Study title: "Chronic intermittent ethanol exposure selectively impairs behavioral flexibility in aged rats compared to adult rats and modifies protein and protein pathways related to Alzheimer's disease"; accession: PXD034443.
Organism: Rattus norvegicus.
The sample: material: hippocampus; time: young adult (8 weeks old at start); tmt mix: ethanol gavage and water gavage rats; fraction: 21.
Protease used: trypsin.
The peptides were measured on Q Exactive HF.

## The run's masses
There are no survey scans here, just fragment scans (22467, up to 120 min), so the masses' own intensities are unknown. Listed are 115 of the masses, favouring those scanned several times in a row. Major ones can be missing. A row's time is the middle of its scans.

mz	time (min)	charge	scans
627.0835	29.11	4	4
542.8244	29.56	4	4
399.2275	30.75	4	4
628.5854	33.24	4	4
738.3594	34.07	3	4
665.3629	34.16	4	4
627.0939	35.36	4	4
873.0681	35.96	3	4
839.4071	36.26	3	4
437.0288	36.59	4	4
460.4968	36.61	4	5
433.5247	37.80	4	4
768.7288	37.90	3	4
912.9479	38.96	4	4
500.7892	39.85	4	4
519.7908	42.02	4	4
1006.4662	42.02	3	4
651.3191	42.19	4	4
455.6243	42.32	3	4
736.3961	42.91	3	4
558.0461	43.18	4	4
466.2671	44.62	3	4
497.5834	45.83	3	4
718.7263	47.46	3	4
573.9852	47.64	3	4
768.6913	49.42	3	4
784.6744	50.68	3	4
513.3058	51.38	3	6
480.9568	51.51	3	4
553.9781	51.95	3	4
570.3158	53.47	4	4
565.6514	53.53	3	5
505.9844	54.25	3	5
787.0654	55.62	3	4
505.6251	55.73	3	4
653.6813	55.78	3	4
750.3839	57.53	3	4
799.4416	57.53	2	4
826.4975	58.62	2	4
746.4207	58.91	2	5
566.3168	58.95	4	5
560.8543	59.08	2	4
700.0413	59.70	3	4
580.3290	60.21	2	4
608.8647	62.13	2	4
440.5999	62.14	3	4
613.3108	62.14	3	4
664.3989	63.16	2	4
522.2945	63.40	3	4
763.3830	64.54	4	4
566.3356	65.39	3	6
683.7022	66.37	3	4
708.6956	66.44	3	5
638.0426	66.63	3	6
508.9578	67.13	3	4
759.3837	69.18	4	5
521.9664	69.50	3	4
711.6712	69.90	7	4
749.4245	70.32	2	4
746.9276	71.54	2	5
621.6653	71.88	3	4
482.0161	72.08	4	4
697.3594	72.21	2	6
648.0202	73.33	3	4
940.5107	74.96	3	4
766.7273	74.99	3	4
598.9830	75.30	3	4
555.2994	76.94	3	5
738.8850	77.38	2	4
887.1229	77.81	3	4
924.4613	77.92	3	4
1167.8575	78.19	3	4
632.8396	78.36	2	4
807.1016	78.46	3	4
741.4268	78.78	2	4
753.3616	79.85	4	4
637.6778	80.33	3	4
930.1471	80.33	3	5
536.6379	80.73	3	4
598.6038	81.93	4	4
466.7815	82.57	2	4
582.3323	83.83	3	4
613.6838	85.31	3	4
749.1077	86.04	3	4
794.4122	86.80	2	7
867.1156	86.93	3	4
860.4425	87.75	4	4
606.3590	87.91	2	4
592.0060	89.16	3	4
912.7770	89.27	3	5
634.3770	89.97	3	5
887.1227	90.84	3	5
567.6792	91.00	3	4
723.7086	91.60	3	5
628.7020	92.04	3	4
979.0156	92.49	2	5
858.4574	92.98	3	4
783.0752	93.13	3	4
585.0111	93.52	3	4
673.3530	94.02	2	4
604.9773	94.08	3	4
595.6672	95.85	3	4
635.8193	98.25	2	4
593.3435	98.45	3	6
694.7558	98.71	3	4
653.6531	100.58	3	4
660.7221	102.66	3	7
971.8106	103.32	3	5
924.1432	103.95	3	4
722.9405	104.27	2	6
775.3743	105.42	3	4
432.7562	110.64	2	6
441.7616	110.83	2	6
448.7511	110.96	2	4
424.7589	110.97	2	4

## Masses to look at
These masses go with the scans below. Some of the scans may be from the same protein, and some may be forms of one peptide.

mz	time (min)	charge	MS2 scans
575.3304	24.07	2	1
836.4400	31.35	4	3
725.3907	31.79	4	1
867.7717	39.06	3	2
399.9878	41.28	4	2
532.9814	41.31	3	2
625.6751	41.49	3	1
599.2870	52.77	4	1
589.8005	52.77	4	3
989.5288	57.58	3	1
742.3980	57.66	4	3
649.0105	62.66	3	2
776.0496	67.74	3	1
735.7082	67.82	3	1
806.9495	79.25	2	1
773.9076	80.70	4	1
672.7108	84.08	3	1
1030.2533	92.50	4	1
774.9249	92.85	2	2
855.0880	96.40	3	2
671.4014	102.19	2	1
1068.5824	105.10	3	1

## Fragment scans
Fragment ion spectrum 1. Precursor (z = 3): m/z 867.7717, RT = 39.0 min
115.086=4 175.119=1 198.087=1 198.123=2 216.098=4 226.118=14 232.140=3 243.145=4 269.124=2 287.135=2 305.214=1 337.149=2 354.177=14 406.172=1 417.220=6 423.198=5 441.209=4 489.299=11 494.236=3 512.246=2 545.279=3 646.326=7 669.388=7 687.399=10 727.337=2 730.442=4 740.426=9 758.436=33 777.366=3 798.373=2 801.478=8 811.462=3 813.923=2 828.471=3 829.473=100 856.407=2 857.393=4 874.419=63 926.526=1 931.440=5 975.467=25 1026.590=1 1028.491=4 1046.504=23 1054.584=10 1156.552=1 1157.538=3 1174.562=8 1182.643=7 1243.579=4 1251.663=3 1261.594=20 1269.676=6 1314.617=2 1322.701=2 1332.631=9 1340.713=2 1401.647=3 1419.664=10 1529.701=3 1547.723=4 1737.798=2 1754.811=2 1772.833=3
Assignments:
mz,ion
175.119,y1 +R
232.140,y2 +G
417.220,y4 +GQ
545.279,y5 +Q
646.326,y6 +T
777.366,y7 +M
874.419,y8 +P
975.467,y9 +T
1046.504,y10 +A
1174.562,y11 +Q
1261.594,y12 +S
1332.631,y13 +A
1419.664,y14 +S
1547.723,y15 +Q
1772.833,y17 +PQ
489.299,b2 +[TMTpro]-PS
687.399,b4 +PT
758.436,b5 +A
829.473,b6 +A
926.526,b7 +P
1054.584,b8 +Q
1182.643,b9 +Q
1269.676,b10 +S
1340.713,b11 +A
856.407,y8-H2O
857.393,y8-NH3
1028.491,y10-H2O
1156.552,y11-H2O
1157.538,y11-NH3
1243.579,y12-H2O
1314.617,y13-H2O
1401.647,y14-H2O
1529.701,y15-H2O
1754.811,y17-H2O
669.388,b4-H2O
740.426,b5-H2O
811.462,b6-H2O
1251.663,b10-H2O
1322.701,b11-H2O
730.442,a5
801.478,a6
1026.590,a8
198.087,int. QS-H2O
198.123,int. PQ-CO
216.098,int. QS
226.118,int. PQ
269.124,int. QSA-H2O
287.135,int. QSA
354.177,int. PQQ
441.209,int. PQQS
512.246,int. PQQSA
305.214,whole tag
Candidate: [TMTpro]-PSPTAAPQQSASQATPMTQGQGR (0.99)

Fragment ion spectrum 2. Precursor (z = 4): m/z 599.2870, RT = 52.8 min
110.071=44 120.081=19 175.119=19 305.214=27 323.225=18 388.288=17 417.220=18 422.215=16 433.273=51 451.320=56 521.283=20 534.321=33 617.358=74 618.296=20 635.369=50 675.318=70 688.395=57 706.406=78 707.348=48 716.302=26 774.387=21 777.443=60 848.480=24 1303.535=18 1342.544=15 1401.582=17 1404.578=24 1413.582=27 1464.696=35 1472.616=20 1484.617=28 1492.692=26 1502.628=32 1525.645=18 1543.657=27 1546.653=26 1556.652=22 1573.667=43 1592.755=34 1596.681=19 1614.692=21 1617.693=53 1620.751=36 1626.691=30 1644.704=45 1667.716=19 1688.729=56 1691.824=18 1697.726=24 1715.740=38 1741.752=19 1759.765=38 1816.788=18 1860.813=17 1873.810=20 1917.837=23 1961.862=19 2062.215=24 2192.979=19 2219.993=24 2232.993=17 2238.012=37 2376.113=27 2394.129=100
Assignments:
mz,ion
175.119,y1 +R
417.220,y5
618.296,y8 +GGS
675.318,y9 +G
774.387,y10 +V
1303.535,y14
1404.578,y15 +T
1546.653,y17 +AA
1617.693,y18 +A
1688.729,y19 +A
1759.765,y20 +A
1860.813,y21 +T
1961.862,y22 +T
433.273,b1 +[TMTpro]-Q
534.321,b2 +T
635.369,b3 +T
706.406,b4 +A
777.443,b5 +A
848.480,b6 +A
1492.692,b12
1620.751,b13 +Q
1741.752,y20-H2O
617.358,b3-H2O
688.395,b4-H2O
1464.696,a12
1592.755,a13
2394.129,prec
120.081,imm(F)
305.214,whole tag
Candidate: [TMTpro]-QTTAAAAATFSEQVGGGSGGAGR + a calcium ion in place of two protons (+37.947 Da) (site open) (0.90)

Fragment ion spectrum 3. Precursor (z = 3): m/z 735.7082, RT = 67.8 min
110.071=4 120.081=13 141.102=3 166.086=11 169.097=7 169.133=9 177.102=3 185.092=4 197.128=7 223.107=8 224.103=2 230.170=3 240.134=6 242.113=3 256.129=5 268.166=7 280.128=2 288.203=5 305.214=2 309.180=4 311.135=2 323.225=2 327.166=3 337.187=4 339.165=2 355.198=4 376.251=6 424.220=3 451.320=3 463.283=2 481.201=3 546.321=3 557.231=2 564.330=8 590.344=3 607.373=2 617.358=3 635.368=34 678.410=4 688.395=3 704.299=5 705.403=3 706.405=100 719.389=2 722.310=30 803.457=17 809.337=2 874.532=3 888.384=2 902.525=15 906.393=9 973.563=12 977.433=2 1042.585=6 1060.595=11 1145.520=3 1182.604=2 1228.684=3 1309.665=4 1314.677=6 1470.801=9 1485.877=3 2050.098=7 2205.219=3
Assignments:
mz,ion
166.086,y1 +F
223.107,y2 +G
280.128,y3 +G
481.201,y6 +SGG
722.310,y9 +PGS
809.337,y10 +S
906.393,y11 +P
977.433,y12 +A
1145.520,y14 +PA
376.251,b1 +[TMTpro]-A
463.283,b2 +S
564.330,b3 +T
635.368,b4 +A
706.405,b5 +A
803.457,b6 +P
902.525,b7 +V
973.563,b8 +A
1060.595,b9 +S
1228.684,b11 +PA
704.299,y9-H2O
888.384,y11-H2O
546.321,b3-H2O
617.358,b4-H2O
688.395,b5-H2O
1042.585,b9-H2O
607.373,a4
678.410,a5
874.532,a7
141.102,int. AP-CO
169.097,int. AP
169.133,int. PV-CO
185.092,int. SP
197.128,int. PV
224.103,int. SPG-H2O
240.134,int. AAP
242.113,int. SPG
256.129,int. ASP
268.166,int. APV
327.166,int. ASPA
337.187,int. PAAP
339.165,int. PSPG
355.198,int. PVAS
424.220,int. PAAPS
120.081,imm(F)
305.214,whole tag
Candidate: [TMTpro]-ASTAAPVASPAAPSPGSSGGGGF (0.99)

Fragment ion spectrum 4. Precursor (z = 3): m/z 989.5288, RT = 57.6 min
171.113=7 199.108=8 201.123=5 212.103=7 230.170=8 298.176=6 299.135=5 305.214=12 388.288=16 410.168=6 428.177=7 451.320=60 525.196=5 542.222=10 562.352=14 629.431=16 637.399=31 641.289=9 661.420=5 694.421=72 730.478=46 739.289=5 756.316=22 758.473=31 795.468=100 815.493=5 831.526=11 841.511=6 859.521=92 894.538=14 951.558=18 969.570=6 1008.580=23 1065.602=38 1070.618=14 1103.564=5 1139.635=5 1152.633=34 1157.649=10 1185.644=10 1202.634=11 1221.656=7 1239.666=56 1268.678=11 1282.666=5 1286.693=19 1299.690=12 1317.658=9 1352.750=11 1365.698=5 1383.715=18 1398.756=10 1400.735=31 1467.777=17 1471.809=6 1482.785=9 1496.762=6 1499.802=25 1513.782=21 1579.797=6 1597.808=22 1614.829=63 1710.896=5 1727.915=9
Assignments:
mz,ion
451.320,y1 +K[TMTpro]
637.399,y2 +W
694.421,y3 +G
795.468,y4 +T
894.538,y5 +V
951.558,y6 +G
1008.580,y7 +G
1065.602,y8 +G
1152.633,y9 +S
1239.666,y10 +S
1352.750,y11 +I
1467.777,y12 +D
199.108,b2 +TP
298.176,b3 +V
730.478,b4 +K[TMTpro]
859.521,b5 +E
1070.618,b7 +PN
1157.649,b8 +S
1286.693,b9 +E
1400.735,b10 +N
1499.802,b11 +V
1614.829,b12 +D
1727.915,b13 +I
1221.656,y10-H2O
841.511,b5-H2O
1139.635,b8-H2O
1268.678,b9-H2O
1383.715,b10-NH3
1482.785,b11-NH3
1597.808,b12-NH3
1710.896,b13-NH3
171.113,a2
831.526,a5
1471.809,a11
201.123,int. IS
212.103,int. PN
299.135,int. PNS
428.177,int. EPNS
542.222,int. PNSEN
562.352,int. K[TMTpro]E
629.431,int. PVK[TMTpro]
641.289,int. PNSENV
661.420,int. VK[TMTpro]E
758.473,int. PVK[TMTpro]E
969.570,int. PVK[TMTpro]EPN
305.214,whole tag
Candidate: TPVK[TMTpro]EPNSENVDISSGGGVTGWK[TMTpro] (0.99)

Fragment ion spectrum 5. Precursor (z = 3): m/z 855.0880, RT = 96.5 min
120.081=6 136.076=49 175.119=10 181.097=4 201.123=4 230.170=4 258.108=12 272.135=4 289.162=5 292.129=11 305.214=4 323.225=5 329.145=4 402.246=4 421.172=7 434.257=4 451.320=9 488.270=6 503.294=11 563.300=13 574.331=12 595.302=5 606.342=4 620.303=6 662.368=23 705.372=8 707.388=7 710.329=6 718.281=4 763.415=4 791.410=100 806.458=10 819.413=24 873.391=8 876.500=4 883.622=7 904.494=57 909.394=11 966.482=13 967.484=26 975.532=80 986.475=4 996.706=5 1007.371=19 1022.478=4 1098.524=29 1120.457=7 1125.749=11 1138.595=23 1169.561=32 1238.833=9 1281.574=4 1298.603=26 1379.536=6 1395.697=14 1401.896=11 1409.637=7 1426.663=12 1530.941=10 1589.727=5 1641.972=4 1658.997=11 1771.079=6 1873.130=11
Assignments:
mz,ion
175.119,y1 +R
289.162,y2 +N
402.246,y3 +L
503.294,y4 +T
574.331,y5 +A
705.372,y6 +M
819.413,y7 +N
966.482,y8 +F
434.257,b1 +[TMTpro]-E
563.300,b2 +E
662.368,b3 +V
791.410,b4 +E
904.494,b5 +L
975.532,b6 +A
1138.595,b7 +Y
1395.697,b9 +QE
272.135,y2-NH3
763.415,a4
876.500,a5
258.108,int. QE
292.129,int. YQ
329.145,int. QEA
421.172,int. YQE
120.081,imm(F)
136.076,imm(Y)
305.214,whole tag
Candidate: [TMTpro]-EEVELAYQEAMFNMATLNR (0.99)

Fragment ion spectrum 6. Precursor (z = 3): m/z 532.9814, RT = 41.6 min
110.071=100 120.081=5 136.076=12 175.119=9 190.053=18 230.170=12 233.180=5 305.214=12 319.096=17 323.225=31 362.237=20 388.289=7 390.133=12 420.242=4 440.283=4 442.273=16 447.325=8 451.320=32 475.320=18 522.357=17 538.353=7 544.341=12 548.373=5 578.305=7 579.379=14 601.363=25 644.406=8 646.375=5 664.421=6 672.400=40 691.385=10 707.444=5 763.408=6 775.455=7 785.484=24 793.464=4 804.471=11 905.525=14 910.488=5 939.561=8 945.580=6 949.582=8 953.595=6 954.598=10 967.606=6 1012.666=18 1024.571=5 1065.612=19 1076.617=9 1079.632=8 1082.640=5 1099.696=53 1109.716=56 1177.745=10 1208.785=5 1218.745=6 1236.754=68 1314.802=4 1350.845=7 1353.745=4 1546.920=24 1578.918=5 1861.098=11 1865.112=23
Assignments:
mz,ion
175.119,y1 +R
578.305,y5
691.385,y6 +I
804.471,y7 +L
905.525,y8 +T
442.273,b1 +[TMTpro]-H
793.464,b4 +LHT
1024.571,y9-H2O
775.455,b4-H2O
664.421,a3
110.071,imm(H)
120.081,imm(F)
305.214,whole tag
Candidate: [TMTpro]-HLHTLIFNAAR (0.99)

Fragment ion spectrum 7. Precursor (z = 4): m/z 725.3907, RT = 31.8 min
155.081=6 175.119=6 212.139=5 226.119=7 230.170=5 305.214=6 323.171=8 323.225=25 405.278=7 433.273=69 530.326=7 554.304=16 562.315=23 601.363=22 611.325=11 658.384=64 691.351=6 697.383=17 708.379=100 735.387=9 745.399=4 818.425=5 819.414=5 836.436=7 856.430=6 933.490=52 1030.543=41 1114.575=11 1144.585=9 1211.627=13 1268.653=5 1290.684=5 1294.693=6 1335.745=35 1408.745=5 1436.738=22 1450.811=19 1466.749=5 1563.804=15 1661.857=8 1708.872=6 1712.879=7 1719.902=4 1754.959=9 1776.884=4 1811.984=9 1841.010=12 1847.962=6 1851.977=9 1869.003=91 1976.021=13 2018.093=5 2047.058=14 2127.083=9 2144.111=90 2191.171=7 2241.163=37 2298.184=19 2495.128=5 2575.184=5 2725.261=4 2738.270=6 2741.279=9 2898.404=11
Assignments:
mz,ion
175.119,y1 +R
554.304,y5
611.325,y6 +G
708.379,y7 +P
836.436,y8 +Q
933.490,y9 +P
1030.543,y10 +P
1144.585,y12 +GG
1466.749,y15 +PPQ
1563.804,y16 +P
1719.902,y17 +R
1847.962,y18 +Q
1976.021,y19 +Q
2047.058,y20 +A
2144.111,y21 +P
2241.163,y22 +P
2298.184,y23 +G
433.273,b1 +[TMTpro]-Q
530.326,b2 +P
601.363,b3 +A
658.384,b4 +G
1335.745,b10
1754.959,b14
1811.984,b15 +G
1869.003,b16 +G
2191.171,b19 +PPQ
691.351,y7-NH3
819.414,y8-NH3
2127.083,y21-NH3
1851.977,b16-NH3
405.278,a1
1841.010,a16
155.081,int. GP
226.119,int. PQ
323.171,int. PPQ
305.214,whole tag
Candidate: [TMTpro]-QPAGPPAQQRPPPQGGPPQPGPGPQR (0.99)

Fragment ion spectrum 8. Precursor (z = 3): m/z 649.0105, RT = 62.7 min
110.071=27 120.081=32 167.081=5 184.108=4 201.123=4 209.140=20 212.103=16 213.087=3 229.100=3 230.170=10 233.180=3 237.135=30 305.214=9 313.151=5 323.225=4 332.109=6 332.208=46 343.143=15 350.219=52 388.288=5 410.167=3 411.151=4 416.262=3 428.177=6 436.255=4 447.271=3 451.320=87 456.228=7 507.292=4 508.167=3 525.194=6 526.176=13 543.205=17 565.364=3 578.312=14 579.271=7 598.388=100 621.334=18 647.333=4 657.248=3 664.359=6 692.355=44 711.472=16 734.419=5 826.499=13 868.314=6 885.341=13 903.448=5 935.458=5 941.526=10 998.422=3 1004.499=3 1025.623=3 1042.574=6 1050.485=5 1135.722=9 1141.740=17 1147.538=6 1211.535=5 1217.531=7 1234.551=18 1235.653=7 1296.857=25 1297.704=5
Assignments:
mz,ion
451.320,y1 +K[TMTpro]
598.388,y2 +F
711.472,y3 +L
826.499,y4 +D
941.526,y5 +D
1042.574,y6 +T
237.135,b2 +HV
350.219,b3 +I
447.271,b4 +P
578.312,b5 +M
692.355,b6 +N
903.448,b8 +PN
1004.499,b9 +T
1234.551,b11 +DD
1235.653,y8-H2O
332.208,b3-H2O
1217.531,b11-NH3
209.140,a2
664.359,a6
184.108,int. NP-CO
212.103,int. NP
229.100,int. PM
313.151,int. PNT
332.109,int. TDD
343.143,int. PMN
428.177,int. PNTD
456.228,int. IPMN
543.205,int. PNTDD
110.071,imm(H)
120.081,imm(F)
305.214,whole tag
Candidate: HVIPMNPNTDDLFK[TMTpro] (0.99)

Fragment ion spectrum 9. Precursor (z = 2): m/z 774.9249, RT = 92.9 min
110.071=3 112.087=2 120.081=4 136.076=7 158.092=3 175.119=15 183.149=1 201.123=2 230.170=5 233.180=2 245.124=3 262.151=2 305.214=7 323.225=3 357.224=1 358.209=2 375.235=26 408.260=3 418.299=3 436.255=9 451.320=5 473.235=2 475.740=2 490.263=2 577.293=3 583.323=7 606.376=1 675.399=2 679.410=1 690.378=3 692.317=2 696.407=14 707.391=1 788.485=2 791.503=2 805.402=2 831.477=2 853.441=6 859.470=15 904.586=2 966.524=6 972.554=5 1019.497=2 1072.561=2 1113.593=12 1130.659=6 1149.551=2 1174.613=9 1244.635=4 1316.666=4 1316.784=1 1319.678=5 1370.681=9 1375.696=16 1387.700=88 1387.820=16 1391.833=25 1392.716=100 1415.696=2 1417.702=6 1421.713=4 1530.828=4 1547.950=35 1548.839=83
Assignments:
mz,ion
175.119,y1 +R
262.151,y2 +S
375.235,y3 +L
490.263,y4 +D
577.293,y5 +S
690.378,y6 +L
853.441,y7 +Y
966.524,y8 +L
1113.593,y9 +F
436.255,b1 +[TMTpro]-M
583.323,b2 +F
696.407,b3 +L
859.470,b4 +Y
972.554,b5 +L
1174.613,b7 +SD
158.092,y1-NH3
245.124,y2-NH3
357.224,y3-H2O
358.209,y3-NH3
473.235,y4-NH3
408.260,a1
831.477,a4
1548.839,prec
112.087,imm(R-NH3)
120.081,imm(F)
136.076,imm(Y)
305.214,whole tag
Candidate: [TMTpro]-MFLYLSDLSR (0.99)

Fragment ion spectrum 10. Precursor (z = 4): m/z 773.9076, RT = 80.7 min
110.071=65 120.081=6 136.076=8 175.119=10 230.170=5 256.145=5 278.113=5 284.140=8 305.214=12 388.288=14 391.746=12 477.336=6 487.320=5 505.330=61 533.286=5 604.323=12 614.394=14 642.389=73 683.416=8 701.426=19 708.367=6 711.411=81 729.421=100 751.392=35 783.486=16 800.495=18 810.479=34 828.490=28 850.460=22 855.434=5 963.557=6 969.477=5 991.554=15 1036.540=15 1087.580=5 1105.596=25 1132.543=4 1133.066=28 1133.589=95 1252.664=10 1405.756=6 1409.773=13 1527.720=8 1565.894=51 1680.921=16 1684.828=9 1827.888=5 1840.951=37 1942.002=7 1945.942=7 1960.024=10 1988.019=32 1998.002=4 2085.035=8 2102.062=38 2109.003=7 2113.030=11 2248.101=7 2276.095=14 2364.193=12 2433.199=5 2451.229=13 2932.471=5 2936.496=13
Assignments:
mz,ion
175.119,y1 +R
533.286,y4 +QMV
604.323,y5 +A
751.392,y6 +F
850.460,y7 +V
1036.540,y8 +W
1133.589,y9 +P
1565.894,y10 +K[TMTpro]
1680.921,y11 +D
1840.951,y12 +C[Carbamidomethyl]
1988.019,y13 +F
2102.062,y14 +N
1133.066,y15^2 +Y
2364.193,y16 +V
2451.229,y17 +S
505.330,b2 +[TMTpro]-SL
642.389,b3 +H
729.421,b4 +S
828.490,b5 +V
991.554,b6 +Y
1105.596,b7 +N
1252.664,b8 +F
1527.720,b10 +C[Carbamidomethyl]D
1960.024,b11 +K[TMTpro]
2085.035,y14-NH3
2248.101,y15-NH3
2433.199,y17-H2O
487.320,b2-H2O
711.411,b4-H2O
810.479,b5-H2O
1087.580,b7-H2O
1942.002,b11-H2O
477.336,a2
614.394,a3
701.426,a4
800.495,a5
963.557,a6
256.145,int. PW-CO
278.113,int. YN
284.140,int. PW
708.367,int. C[Carbamidomethyl]DK[TMTpro]
855.434,int. FC[Carbamidomethyl]DK[TMTpro]
110.071,imm(H)
120.081,imm(F)
136.076,imm(Y)
305.214,whole tag
Candidate: [TMTpro]-SLHSVYNFC[Carbamidomethyl]DK[TMTpro]PWVFAQMVR (0.99)

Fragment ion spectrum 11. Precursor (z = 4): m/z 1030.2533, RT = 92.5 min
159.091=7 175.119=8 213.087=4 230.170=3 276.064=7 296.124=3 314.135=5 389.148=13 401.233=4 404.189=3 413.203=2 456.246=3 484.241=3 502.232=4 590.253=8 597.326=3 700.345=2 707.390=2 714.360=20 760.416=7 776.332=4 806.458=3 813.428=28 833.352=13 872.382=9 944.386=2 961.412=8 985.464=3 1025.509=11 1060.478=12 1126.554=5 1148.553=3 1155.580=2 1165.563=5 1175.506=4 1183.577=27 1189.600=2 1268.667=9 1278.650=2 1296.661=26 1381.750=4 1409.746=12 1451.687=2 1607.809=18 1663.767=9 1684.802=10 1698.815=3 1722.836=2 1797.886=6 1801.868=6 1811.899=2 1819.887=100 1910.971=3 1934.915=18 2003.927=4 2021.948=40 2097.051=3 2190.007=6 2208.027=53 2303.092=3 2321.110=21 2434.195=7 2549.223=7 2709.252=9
Assignments:
mz,ion
175.119,y1 +R
404.189,y3 +ND
590.253,y5 +GE
776.332,y6 +W
833.352,y7 +G
961.412,y8 +Q
1060.478,y9 +V
1175.506,y10 +D
1607.809,y11 +K[TMTpro]
1722.836,y12 +D
1819.887,y13 +P
1934.915,y14 +D
2021.948,y15 +S
2208.027,y16 +W
2321.110,y17 +L
2434.195,y18 +L
2549.223,y19 +D
2709.252,y20 +C[Carbamidomethyl]
401.233,b3 +IMR
714.360,b6 +PTD
813.428,b7 +V
1025.509,b9 +PD
1126.554,b10 +T
1183.577,b11 +G
1296.661,b12 +L
1409.746,b13 +L
1684.802,b15 +C[Carbamidomethyl]D
1797.886,b16 +L
1910.971,b17 +L
2097.051,b18 +W
944.386,y8-NH3
1801.868,y13-H2O
2003.927,y15-H2O
2190.007,y16-H2O
2303.092,y17-H2O
1165.563,b11-H2O
1278.650,b12-H2O
1155.580,a11
1268.667,a12
1381.750,a13
213.087,int. PD
276.064,int. C[Carbamidomethyl]D
296.124,int. PTD-H2O
314.135,int. PTD
389.148,int. LC[Carbamidomethyl]D
413.203,int. PTDV
484.241,int. PDTGL
502.232,int. LLC[Carbamidomethyl]D
597.326,int. PDTGLL
760.416,int. DPDK[TMTpro]
159.091,imm(W)
Candidate: IMRPTDVPDTGLLC[Carbamidomethyl]DLLWSDPDK[TMTpro]DVQGWGENDR (0.99)

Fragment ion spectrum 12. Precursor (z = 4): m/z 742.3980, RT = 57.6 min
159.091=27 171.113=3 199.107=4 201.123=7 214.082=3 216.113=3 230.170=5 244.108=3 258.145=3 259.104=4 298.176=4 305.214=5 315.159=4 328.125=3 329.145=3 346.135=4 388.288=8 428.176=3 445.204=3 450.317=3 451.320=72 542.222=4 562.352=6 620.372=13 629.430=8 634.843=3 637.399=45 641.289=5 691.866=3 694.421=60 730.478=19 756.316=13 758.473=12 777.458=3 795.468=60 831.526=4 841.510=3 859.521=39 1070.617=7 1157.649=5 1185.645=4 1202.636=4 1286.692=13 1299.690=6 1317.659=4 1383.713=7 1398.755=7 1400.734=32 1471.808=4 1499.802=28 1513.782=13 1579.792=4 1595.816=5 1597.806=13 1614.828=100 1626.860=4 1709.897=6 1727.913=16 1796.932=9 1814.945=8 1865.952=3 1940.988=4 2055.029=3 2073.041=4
The same neutral mass as scan 4, in a different charge state and at about the same time. Recurring here: scan 4's b10, b11, b12, b13, y1, y2, y3 and y4.
Assignments:
mz,ion
451.320,y1 +K[TMTpro]
637.399,y2 +W
694.421,y3 +G
795.468,y4 +T
199.107,b2 +TP
298.176,b3 +V
730.478,b4 +K[TMTpro]
859.521,b5 +E
1070.617,b7 +PN
1157.649,b8 +S
1286.692,b9 +E
1400.734,b10 +N
1499.802,b11 +V
1614.828,b12 +D
1727.913,b13 +I
1814.945,b14 +S
2073.041,b18
620.372,y2-NH3
777.458,y4-H2O
841.510,b5-H2O
634.843,b9-H2O^2
1383.713,b10-NH3
691.866,b10-H2O^2
1597.806,b12-NH3
1709.897,b13-H2O
1796.932,b14-H2O
1940.988,b16-H2O
2055.029,b18-H2O
171.113,a2
831.526,a5
1471.808,a11
201.123,int. IS
216.113,int. GW-CO
244.108,int. GW
258.145,int. GVT
259.104,int. SGGG
329.145,int. NVD
428.176,int. EPNS
542.222,int. PNSEN
562.352,int. K[TMTpro]E
629.430,int. PVK[TMTpro]
641.289,int. PNSENV
758.473,int. PVK[TMTpro]E
159.091,imm(W)
305.214,whole tag
Candidate: TPVK[TMTpro]EPNSENVDISSGGGVTGWK[TMTpro] (0.99)

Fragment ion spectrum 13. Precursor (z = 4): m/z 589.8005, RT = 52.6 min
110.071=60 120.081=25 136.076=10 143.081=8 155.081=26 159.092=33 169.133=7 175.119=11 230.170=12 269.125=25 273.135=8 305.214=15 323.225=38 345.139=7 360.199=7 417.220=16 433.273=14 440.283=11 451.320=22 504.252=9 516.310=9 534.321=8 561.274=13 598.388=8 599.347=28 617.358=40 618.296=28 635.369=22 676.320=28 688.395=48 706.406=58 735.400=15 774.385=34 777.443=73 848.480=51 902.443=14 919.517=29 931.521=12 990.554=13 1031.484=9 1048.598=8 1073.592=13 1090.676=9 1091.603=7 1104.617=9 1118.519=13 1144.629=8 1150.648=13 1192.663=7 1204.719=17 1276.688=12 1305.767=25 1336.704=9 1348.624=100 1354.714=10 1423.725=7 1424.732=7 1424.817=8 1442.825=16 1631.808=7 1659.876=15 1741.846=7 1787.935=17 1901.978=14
Relative to scan 2, this peptide measures about 37.95 Da lighter. Recurring here: that scan's b3, b4, b5, b6, y1, y5, y8 and y10.
Assignments:
mz,ion
175.119,y1 +R
360.199,y4 +GAG
417.220,y5 +G
504.252,y6 +S
561.274,y7 +G
618.296,y8 +G
774.385,y10 +VG
902.443,y11 +Q
1031.484,y12 +E
1118.519,y13 +S
433.273,b1 +[TMTpro]-Q
534.321,b2 +T
635.369,b3 +T
706.406,b4 +A
777.443,b5 +A
848.480,b6 +A
919.517,b7 +A
990.554,b8 +A
1091.603,b9 +T
1348.624,y15-H2O
516.310,b2-H2O
617.358,b3-H2O
688.395,b4-H2O
1073.592,b9-H2O
143.081,int. AA
345.139,int. SEQ
120.081,imm(F)
305.214,whole tag
Candidate: [TMTpro]-QTTAAAAATFSEQVGGGSGGAGR (0.99)

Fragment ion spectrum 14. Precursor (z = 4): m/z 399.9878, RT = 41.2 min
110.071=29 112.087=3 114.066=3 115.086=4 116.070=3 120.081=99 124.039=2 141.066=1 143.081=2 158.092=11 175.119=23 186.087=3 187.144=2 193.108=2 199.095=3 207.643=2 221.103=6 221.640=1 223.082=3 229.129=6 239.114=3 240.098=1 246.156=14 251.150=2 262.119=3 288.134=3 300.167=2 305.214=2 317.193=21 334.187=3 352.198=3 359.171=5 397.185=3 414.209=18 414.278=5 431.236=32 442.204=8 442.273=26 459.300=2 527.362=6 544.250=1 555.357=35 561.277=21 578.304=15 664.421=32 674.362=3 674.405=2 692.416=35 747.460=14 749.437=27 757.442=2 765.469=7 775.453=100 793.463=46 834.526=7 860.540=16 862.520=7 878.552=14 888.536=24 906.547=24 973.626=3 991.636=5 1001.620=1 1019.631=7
Same neutral mass as scan 6, at another charge and at about the same time. Shared peaks include that scan's b1, b4, y1 and y5.
Assignments:
mz,ion
175.119,y1 +R
246.156,y2 +A
317.193,y3 +A
431.236,y4 +N
578.304,y5 +F
442.273,b1 +[TMTpro]-H
221.640,b1^2
555.357,b2 +L
692.416,b3 +H
793.463,b4 +T
906.547,b5 +L
1019.631,b6 +I
158.092,y1-NH3
229.129,y2-NH3
300.167,y3-NH3
414.209,y4-NH3
561.277,y5-NH3
674.362,y6-NH3
674.405,b3-H2O
775.453,b4-H2O
888.536,b5-H2O
1001.620,b6-H2O
414.278,a1
527.362,a2
664.421,a3
765.469,a4
878.552,a5
991.636,a6
115.086,int. AA-CO
143.081,int. AA
186.087,int. NA
221.103,int. HT-H2O
239.114,int. HT
251.150,int. LH
262.119,int. FN
334.187,int. LHT-H2O
352.198,int. LHT
110.071,imm(H)
112.087,imm(R-NH3)
120.081,imm(F)
305.214,whole tag
Candidate: [TMTpro]-HLHTLIFNAAR (0.99)

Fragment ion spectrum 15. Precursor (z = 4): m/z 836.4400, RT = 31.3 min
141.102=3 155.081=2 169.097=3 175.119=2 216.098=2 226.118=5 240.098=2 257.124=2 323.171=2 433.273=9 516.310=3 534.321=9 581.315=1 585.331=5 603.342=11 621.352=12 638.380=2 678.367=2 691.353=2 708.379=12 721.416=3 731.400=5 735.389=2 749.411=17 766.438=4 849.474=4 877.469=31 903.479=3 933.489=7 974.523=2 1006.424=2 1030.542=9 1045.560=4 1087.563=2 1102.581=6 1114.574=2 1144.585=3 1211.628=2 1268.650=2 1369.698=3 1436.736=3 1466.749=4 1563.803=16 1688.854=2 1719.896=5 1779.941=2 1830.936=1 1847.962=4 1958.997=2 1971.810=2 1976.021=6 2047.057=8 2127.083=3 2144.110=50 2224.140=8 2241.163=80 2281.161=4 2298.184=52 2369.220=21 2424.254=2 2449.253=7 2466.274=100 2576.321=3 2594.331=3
Compared with scan 7, this peptide measures about 444.20 Da heavier. The peaks in common include scan 7's y16, y17, y18, y19, y20, y21, y22 and y23. Moved by the same mass: that scan's b2 to 974.523 (b6 here), b3 to 1045.560 (b7 here), b4 to 1102.581 (b8 here), b10 to 1779.941 (b14 here).
Assignments:
mz,ion
175.119,y1 +R
708.379,y7
933.489,y9 +PQ
1030.542,y10 +P
1087.563,y11 +G
1144.585,y12 +G
1369.698,y14 +PQ
1466.749,y15 +P
1563.803,y16 +P
1719.896,y17 +R
1847.962,y18 +Q
1976.021,y19 +Q
2047.057,y20 +A
2144.110,y21 +P
2241.163,y22 +P
2298.184,y23 +G
2369.220,y24 +A
2466.274,y25 +P
2594.331,y26 +Q
433.273,b1 +[TMTpro]-Q
534.321,b2 +T
621.352,b3 +S
749.411,b4 +Q
877.469,b5 +Q
974.523,b6 +P
1045.560,b7 +A
1102.581,b8 +G
1779.941,b14
691.353,y7-NH3
1830.936,y18-NH3
1958.997,y19-NH3
2127.083,y21-NH3
2224.140,y22-NH3
2281.161,y23-NH3
2449.253,y25-NH3
516.310,b2-H2O
603.342,b3-H2O
731.400,b4-H2O
721.416,a4
849.474,a5
141.102,int. PA-CO
155.081,int. GP
169.097,int. PA
216.098,int. SQ
226.118,int. QP
257.124,int. QQ
323.171,int. PPQ
581.315,int. PAQQR
678.367,int. PPAQQR
Candidate: [TMTpro]-QTSQQPAGPPAQQRPPPQGGPPQPGPGPQR (0.99)

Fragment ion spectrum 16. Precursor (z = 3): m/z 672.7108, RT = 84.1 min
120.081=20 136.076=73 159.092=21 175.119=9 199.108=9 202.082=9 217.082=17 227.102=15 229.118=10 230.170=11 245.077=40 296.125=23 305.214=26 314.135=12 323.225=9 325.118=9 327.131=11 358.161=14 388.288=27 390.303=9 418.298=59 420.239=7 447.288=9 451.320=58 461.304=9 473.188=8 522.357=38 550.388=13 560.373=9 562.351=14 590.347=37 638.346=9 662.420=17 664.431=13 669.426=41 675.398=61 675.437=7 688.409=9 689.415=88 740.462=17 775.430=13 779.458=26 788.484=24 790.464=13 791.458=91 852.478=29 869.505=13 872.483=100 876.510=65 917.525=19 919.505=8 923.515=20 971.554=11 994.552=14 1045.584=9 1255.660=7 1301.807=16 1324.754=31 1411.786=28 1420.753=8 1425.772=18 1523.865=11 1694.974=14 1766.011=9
Assignments:
mz,ion
451.320,y1 +K[TMTpro]
522.357,y2 +A
669.426,y3 +F
740.462,y4 +A
869.505,y5 +E
1301.807,y6 +K[TMTpro]
245.077,b2 +DE
358.161,b3 +L
473.188,b4 +D
852.478,y5-NH3
217.082,a2
675.437,int. ELK[TMTpro]
790.464,int. DELK[TMTpro]
120.081,imm(F)
305.214,whole tag
Candidate: DELDELK[TMTpro]EAFAK[TMTpro] (0.99)

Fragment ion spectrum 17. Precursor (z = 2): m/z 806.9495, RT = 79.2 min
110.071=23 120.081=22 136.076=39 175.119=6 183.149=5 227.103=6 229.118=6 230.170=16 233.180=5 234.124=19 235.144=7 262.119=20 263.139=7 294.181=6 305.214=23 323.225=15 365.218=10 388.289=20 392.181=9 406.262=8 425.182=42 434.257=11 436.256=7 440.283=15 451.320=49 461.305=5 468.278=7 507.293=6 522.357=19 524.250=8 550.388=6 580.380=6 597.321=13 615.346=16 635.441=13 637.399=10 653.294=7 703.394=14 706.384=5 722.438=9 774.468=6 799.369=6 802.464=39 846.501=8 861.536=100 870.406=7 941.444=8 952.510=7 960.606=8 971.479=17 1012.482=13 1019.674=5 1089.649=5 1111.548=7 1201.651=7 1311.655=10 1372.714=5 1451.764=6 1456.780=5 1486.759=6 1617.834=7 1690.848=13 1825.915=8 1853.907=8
Assignments:
mz,ion
451.320,y1 +K[TMTpro]
522.357,y2 +A
635.441,y3 +L
861.536,y5 +PE
960.606,y6 +V
1089.649,y7 +E
262.119,b2 +NF
425.182,b3 +Y
524.250,b4 +V
653.294,b5 +E
234.124,a2
227.103,int. PE
229.118,int. VE
235.144,int. YV-CO
263.139,int. YV
392.181,int. YVE
120.081,imm(F)
136.076,imm(Y)
305.214,whole tag
Candidate: NFYVEVPELAK[TMTpro] (0.99)

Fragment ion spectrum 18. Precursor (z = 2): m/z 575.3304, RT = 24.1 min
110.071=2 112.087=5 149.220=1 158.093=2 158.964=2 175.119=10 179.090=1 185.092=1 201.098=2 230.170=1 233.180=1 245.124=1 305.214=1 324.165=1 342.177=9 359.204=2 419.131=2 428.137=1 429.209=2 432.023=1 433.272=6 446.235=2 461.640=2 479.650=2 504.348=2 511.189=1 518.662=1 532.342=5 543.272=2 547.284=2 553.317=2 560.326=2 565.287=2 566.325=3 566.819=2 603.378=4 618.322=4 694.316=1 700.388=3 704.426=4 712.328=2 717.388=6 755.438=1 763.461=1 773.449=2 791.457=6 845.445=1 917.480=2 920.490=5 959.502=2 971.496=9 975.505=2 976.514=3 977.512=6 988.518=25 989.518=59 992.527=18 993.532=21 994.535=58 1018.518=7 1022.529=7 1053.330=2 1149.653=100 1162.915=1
Assignments:
mz,ion
175.119,y1 +R
359.204,y3 +PS
446.235,y4 +S
547.284,y5 +T
618.322,y6 +A
717.388,y7 +V
433.272,b1 +[TMTpro]-Q
532.342,b2 +V
603.378,b3 +A
704.426,b4 +T
791.457,b5 +S
158.093,y1-NH3
245.124,y2-NH3
342.177,y3-NH3
429.209,y4-NH3
773.449,b5-H2O
504.348,a2
763.461,a5
566.325,prec-H2O^2
566.819,prec-NH3^2
1149.653,prec
112.087,imm(R-NH3)
305.214,whole tag
Candidate: [TMTpro]-QVATSPSR (0.99)

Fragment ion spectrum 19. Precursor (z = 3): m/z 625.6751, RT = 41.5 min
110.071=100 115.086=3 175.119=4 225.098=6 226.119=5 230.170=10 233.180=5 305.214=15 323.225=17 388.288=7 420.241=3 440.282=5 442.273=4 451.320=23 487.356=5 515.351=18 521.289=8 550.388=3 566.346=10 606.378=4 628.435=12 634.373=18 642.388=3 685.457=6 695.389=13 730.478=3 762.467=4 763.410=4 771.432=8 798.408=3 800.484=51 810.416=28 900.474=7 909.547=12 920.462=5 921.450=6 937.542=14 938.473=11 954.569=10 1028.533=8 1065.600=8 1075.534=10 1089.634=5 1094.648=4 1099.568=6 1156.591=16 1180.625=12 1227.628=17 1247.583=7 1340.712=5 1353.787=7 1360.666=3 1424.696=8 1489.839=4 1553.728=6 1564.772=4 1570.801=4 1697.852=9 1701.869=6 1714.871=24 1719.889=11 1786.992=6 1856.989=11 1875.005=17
Assignments:
mz,ion
451.320,y1 +K[TMTpro]
566.346,y2 +D
695.389,y3 +E
810.416,y4 +D
938.473,y5 +Q
1075.534,y6 +H
1247.583,y8 +GD
1360.666,y9 +I
515.351,b2 +[TMTpro]-PL
628.435,b3 +I
685.457,b4 +G
800.484,b5 +D
937.542,b6 +H
1065.600,b7 +Q
1180.625,b8 +D
1424.696,b10 +ED
920.462,y5-H2O
921.450,y5-NH3
487.356,a2
909.547,a6
1875.005,prec
110.071,imm(H)
305.214,whole tag
Candidate: [TMTpro]-PLIGDHQDEDK[TMTpro] (0.99)

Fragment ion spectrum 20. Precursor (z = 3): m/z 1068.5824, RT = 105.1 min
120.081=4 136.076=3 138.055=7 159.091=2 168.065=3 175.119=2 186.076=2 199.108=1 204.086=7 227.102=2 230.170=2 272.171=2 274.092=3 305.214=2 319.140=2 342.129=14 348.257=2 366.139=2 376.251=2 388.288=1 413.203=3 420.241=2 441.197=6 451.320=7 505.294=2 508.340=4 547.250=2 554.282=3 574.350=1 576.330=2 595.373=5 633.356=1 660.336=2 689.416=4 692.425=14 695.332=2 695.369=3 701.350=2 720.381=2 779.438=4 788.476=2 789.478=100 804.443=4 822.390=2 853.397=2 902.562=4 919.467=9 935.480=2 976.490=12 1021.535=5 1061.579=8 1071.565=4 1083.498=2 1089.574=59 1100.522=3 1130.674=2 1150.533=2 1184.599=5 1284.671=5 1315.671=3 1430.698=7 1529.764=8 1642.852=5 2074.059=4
Assignments:
mz,ion
451.320,y1 +K[TMTpro]
508.340,y2 +G
595.373,y3 +S
692.425,y4 +P
789.478,y5 +P
902.562,y6 +L
1130.674,y8 +DL
376.251,b1 +[TMTpro]-A
505.294,b2 +E
576.330,b3 +A
689.416,b4 +L
804.443,b5 +D
919.467,b6 +D
976.490,b7 +G
1089.574,b8 +L
1315.671,b10 +PE
1430.698,b11 +D
1529.764,b12 +V
1642.852,b13 +L
2074.059,b17
1071.565,b8-H2O
348.257,a1
1061.579,a8
199.108,int. PE-CO
227.102,int. PE
319.140,int. FGN
342.129,int. PED
441.197,int. PEDV
554.282,int. PEDVL
701.350,int. PEDVLF
120.081,imm(F)
305.214,whole tag
Candidate: [TMTpro]-AEALDDGLPEDVLFGNLDLLPPSGK[TMTpro] (0.99)

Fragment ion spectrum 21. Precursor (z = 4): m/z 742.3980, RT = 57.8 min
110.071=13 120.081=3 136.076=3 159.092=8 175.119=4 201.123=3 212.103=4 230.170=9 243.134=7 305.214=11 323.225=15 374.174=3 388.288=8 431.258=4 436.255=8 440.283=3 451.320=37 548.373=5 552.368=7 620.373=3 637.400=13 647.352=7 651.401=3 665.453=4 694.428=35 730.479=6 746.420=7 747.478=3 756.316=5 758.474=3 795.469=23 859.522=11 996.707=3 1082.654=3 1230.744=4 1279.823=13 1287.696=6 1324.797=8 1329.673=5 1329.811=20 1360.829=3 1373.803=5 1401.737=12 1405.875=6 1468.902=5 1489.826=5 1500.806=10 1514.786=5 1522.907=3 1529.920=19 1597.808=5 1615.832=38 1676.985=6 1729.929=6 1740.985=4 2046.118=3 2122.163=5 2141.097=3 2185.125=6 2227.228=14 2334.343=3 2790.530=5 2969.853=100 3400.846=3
Same precursor as scan 12 and at about the same time. The peaks in common include scan 12's b4, b5, y1, y2 and y4.
Assignments:
mz,ion
451.320,y1 +K[TMTpro]
637.400,y2 +W
795.469,y4 +TG
730.479,b4
859.522,b5 +E
620.373,y2-NH3
1597.808,b12-NH3
758.474,int. PVK[TMTpro]E
159.092,imm(W)
305.214,whole tag
Candidate: TPVK[TMTpro]EPNSENVDISSGGGVTGWK[TMTpro] (0.90)

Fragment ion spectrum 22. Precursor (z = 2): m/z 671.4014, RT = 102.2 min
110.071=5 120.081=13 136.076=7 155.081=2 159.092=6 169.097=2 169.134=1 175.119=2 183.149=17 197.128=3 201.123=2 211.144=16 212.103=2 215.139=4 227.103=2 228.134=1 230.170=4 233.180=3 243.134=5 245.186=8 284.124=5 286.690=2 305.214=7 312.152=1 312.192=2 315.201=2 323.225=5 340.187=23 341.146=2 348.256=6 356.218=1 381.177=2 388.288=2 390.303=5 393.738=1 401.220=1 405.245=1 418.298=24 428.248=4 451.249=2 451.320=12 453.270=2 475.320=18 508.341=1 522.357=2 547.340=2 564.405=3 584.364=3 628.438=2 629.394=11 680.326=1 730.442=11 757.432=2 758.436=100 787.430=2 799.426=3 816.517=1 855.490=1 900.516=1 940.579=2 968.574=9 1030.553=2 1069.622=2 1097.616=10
Assignments:
mz,ion
245.186,y2 +LL
584.364,y5 +PLE
418.298,b1 +[TMTpro]-I
475.320,b2 +G
629.394,b4 +PG
758.436,b5 +E
855.490,b6 +P
968.574,b7 +L
1097.616,b8 +E
356.218,y3-H2O
390.303,a1
730.442,a5
940.579,a7
1069.622,a8
155.081,int. GP
183.149,int. PL-CO
211.144,int. PL
212.103,int. GPG
215.139,int. LE-CO
227.103,int. EP
243.134,int. LE
284.124,int. PGE
340.187,int. EPL
341.146,int. GPGE
381.177,int. PGEP
453.270,int. PLEL
305.214,whole tag
Candidate: [TMTpro]-IGPGEPLELL (0.99)

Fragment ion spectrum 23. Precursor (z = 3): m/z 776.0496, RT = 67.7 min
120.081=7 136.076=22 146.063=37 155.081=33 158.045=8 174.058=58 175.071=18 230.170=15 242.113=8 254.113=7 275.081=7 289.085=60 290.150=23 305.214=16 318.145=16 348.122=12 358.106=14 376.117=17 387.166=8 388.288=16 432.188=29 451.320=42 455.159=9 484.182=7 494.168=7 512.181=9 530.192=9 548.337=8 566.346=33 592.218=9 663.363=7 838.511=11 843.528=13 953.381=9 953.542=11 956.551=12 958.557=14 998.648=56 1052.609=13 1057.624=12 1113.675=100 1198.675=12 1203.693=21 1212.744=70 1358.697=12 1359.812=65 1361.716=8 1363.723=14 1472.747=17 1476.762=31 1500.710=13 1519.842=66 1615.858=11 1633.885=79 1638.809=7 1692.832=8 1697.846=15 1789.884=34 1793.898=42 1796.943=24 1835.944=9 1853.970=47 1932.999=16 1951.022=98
Assignments:
mz,ion
451.320,y1 +K[TMTpro]
566.346,y2 +D
998.648,y3 +K[TMTpro]
1113.675,y4 +D
1212.744,y5 +V
1359.812,y6 +F
1519.842,y7 +C[Carbamidomethyl]
1633.885,y8 +N
1796.943,y9 +Y
1853.970,y10 +G
1951.022,y11 +P
174.058,b1 +[Acetyl]-M
289.085,b2 +D
376.117,b3 +S
530.192,b5 +PG
548.337,y2-H2O
1835.944,y10-H2O
1932.999,y11-H2O
358.106,b3-H2O
455.159,b4-H2O
512.181,b5-H2O
146.063,a1
348.122,a3
155.081,int. PG
242.113,int. SPG
275.081,int. NC[Carbamidomethyl]
318.145,int. PGY
432.188,int. PGYN
592.218,int. PGYNC[Carbamidomethyl]
663.363,int. DK[TMTpro]D
120.081,imm(F)
136.076,imm(Y)
305.214,whole tag
Candidate: [Acetyl]-MDSPGYNC[Carbamidomethyl]FVDK[TMTpro]DK[TMTpro] (0.99)

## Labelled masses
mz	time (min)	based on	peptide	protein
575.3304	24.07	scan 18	[TMTpro]-QVATSPSR	Igsf8
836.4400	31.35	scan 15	[TMTpro]-QTSQQPAGPPAQQRPPPQGGPPQPGPGPQR	Syn1
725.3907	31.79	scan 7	[TMTpro]-QPAGPPAQQRPPPQGGPPQPGPGPQR	Syn1
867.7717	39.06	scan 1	[TMTpro]-PSPTAAPQQSASQATPMTQGQGR	Syn1
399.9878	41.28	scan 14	[TMTpro]-HLHTLIFNAAR	Nt5dc3
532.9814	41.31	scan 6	[TMTpro]-HLHTLIFNAAR	Nt5dc3
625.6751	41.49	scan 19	[TMTpro]-PLIGDHQDEDK[TMTpro]	Syn1
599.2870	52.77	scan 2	[TMTpro]-QTTAAAAATFSEQVGGGSGGAGR plus a calcium ion in place of two protons (+37.947 Da), site not determined	Syn1
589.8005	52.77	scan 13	[TMTpro]-QTTAAAAATFSEQVGGGSGGAGR	Syn1
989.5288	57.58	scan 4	TPVK[TMTpro]EPNSENVDISSGGGVTGWK[TMTpro]	Rab10
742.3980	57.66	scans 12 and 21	TPVK[TMTpro]EPNSENVDISSGGGVTGWK[TMTpro]	Rab10
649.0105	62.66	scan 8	HVIPMNPNTDDLFK[TMTpro]	Pls3
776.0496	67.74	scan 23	[Acetyl]-MDSPGYNC[Carbamidomethyl]FVDK[TMTpro]DK[TMTpro]	Tbc1d24
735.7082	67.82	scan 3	[TMTpro]-ASTAAPVASPAAPSPGSSGGGGF	Syn1
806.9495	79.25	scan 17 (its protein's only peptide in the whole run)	NFYVEVPELAK[TMTpro]	Ddx46 (rests on one peptide)
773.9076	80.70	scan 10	[TMTpro]-SLHSVYNFC[Carbamidomethyl]DK[TMTpro]PWVFAQMVR	Syn1
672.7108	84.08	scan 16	DELDELK[TMTpro]EAFAK[TMTpro]	Pls3
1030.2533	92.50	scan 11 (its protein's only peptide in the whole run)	IMRPTDVPDTGLLC[Carbamidomethyl]DLLWSDPDK[TMTpro]DVQGWGENDR	Ppp1cb (rests on one peptide)
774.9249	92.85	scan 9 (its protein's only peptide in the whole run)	[TMTpro]-MFLYLSDLSR	Sidt1 (rests on one peptide)
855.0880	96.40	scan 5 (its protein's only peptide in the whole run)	[TMTpro]-EEVELAYQEAMFNMATLNR	Selenide, water dikinase 2 (A0A8I6AUE8) (rests on one peptide)
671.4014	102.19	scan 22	[TMTpro]-IGPGEPLELL	Igsf8
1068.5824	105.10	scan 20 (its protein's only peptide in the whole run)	[TMTpro]-AEALDDGLPEDVLFGNLDLLPPSGK[TMTpro]	Ccar2 (rests on one peptide)

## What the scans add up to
- Scans 1, 2, 3, 7, 10, 13, 15 and 19: 7 peptides of Synapsin-1 (Syn1, P09951). These scans cover residues 54-76, 86-108, 215-234, 393-403, 445-474 and 507-529 of its 704 residues.
- Scans 8 and 16: 2 peptides of Plastin-3 (Pls3, Q63598). These scans cover residues 12-23 and 145-158 of its 630 residues.
- Scans 18 and 22: 2 peptides of Immunoglobulin superfamily member 8 (Igsf8, A0A8I6ANQ3). These scans cover residues 214-221 and 364-373 of its 661 residues.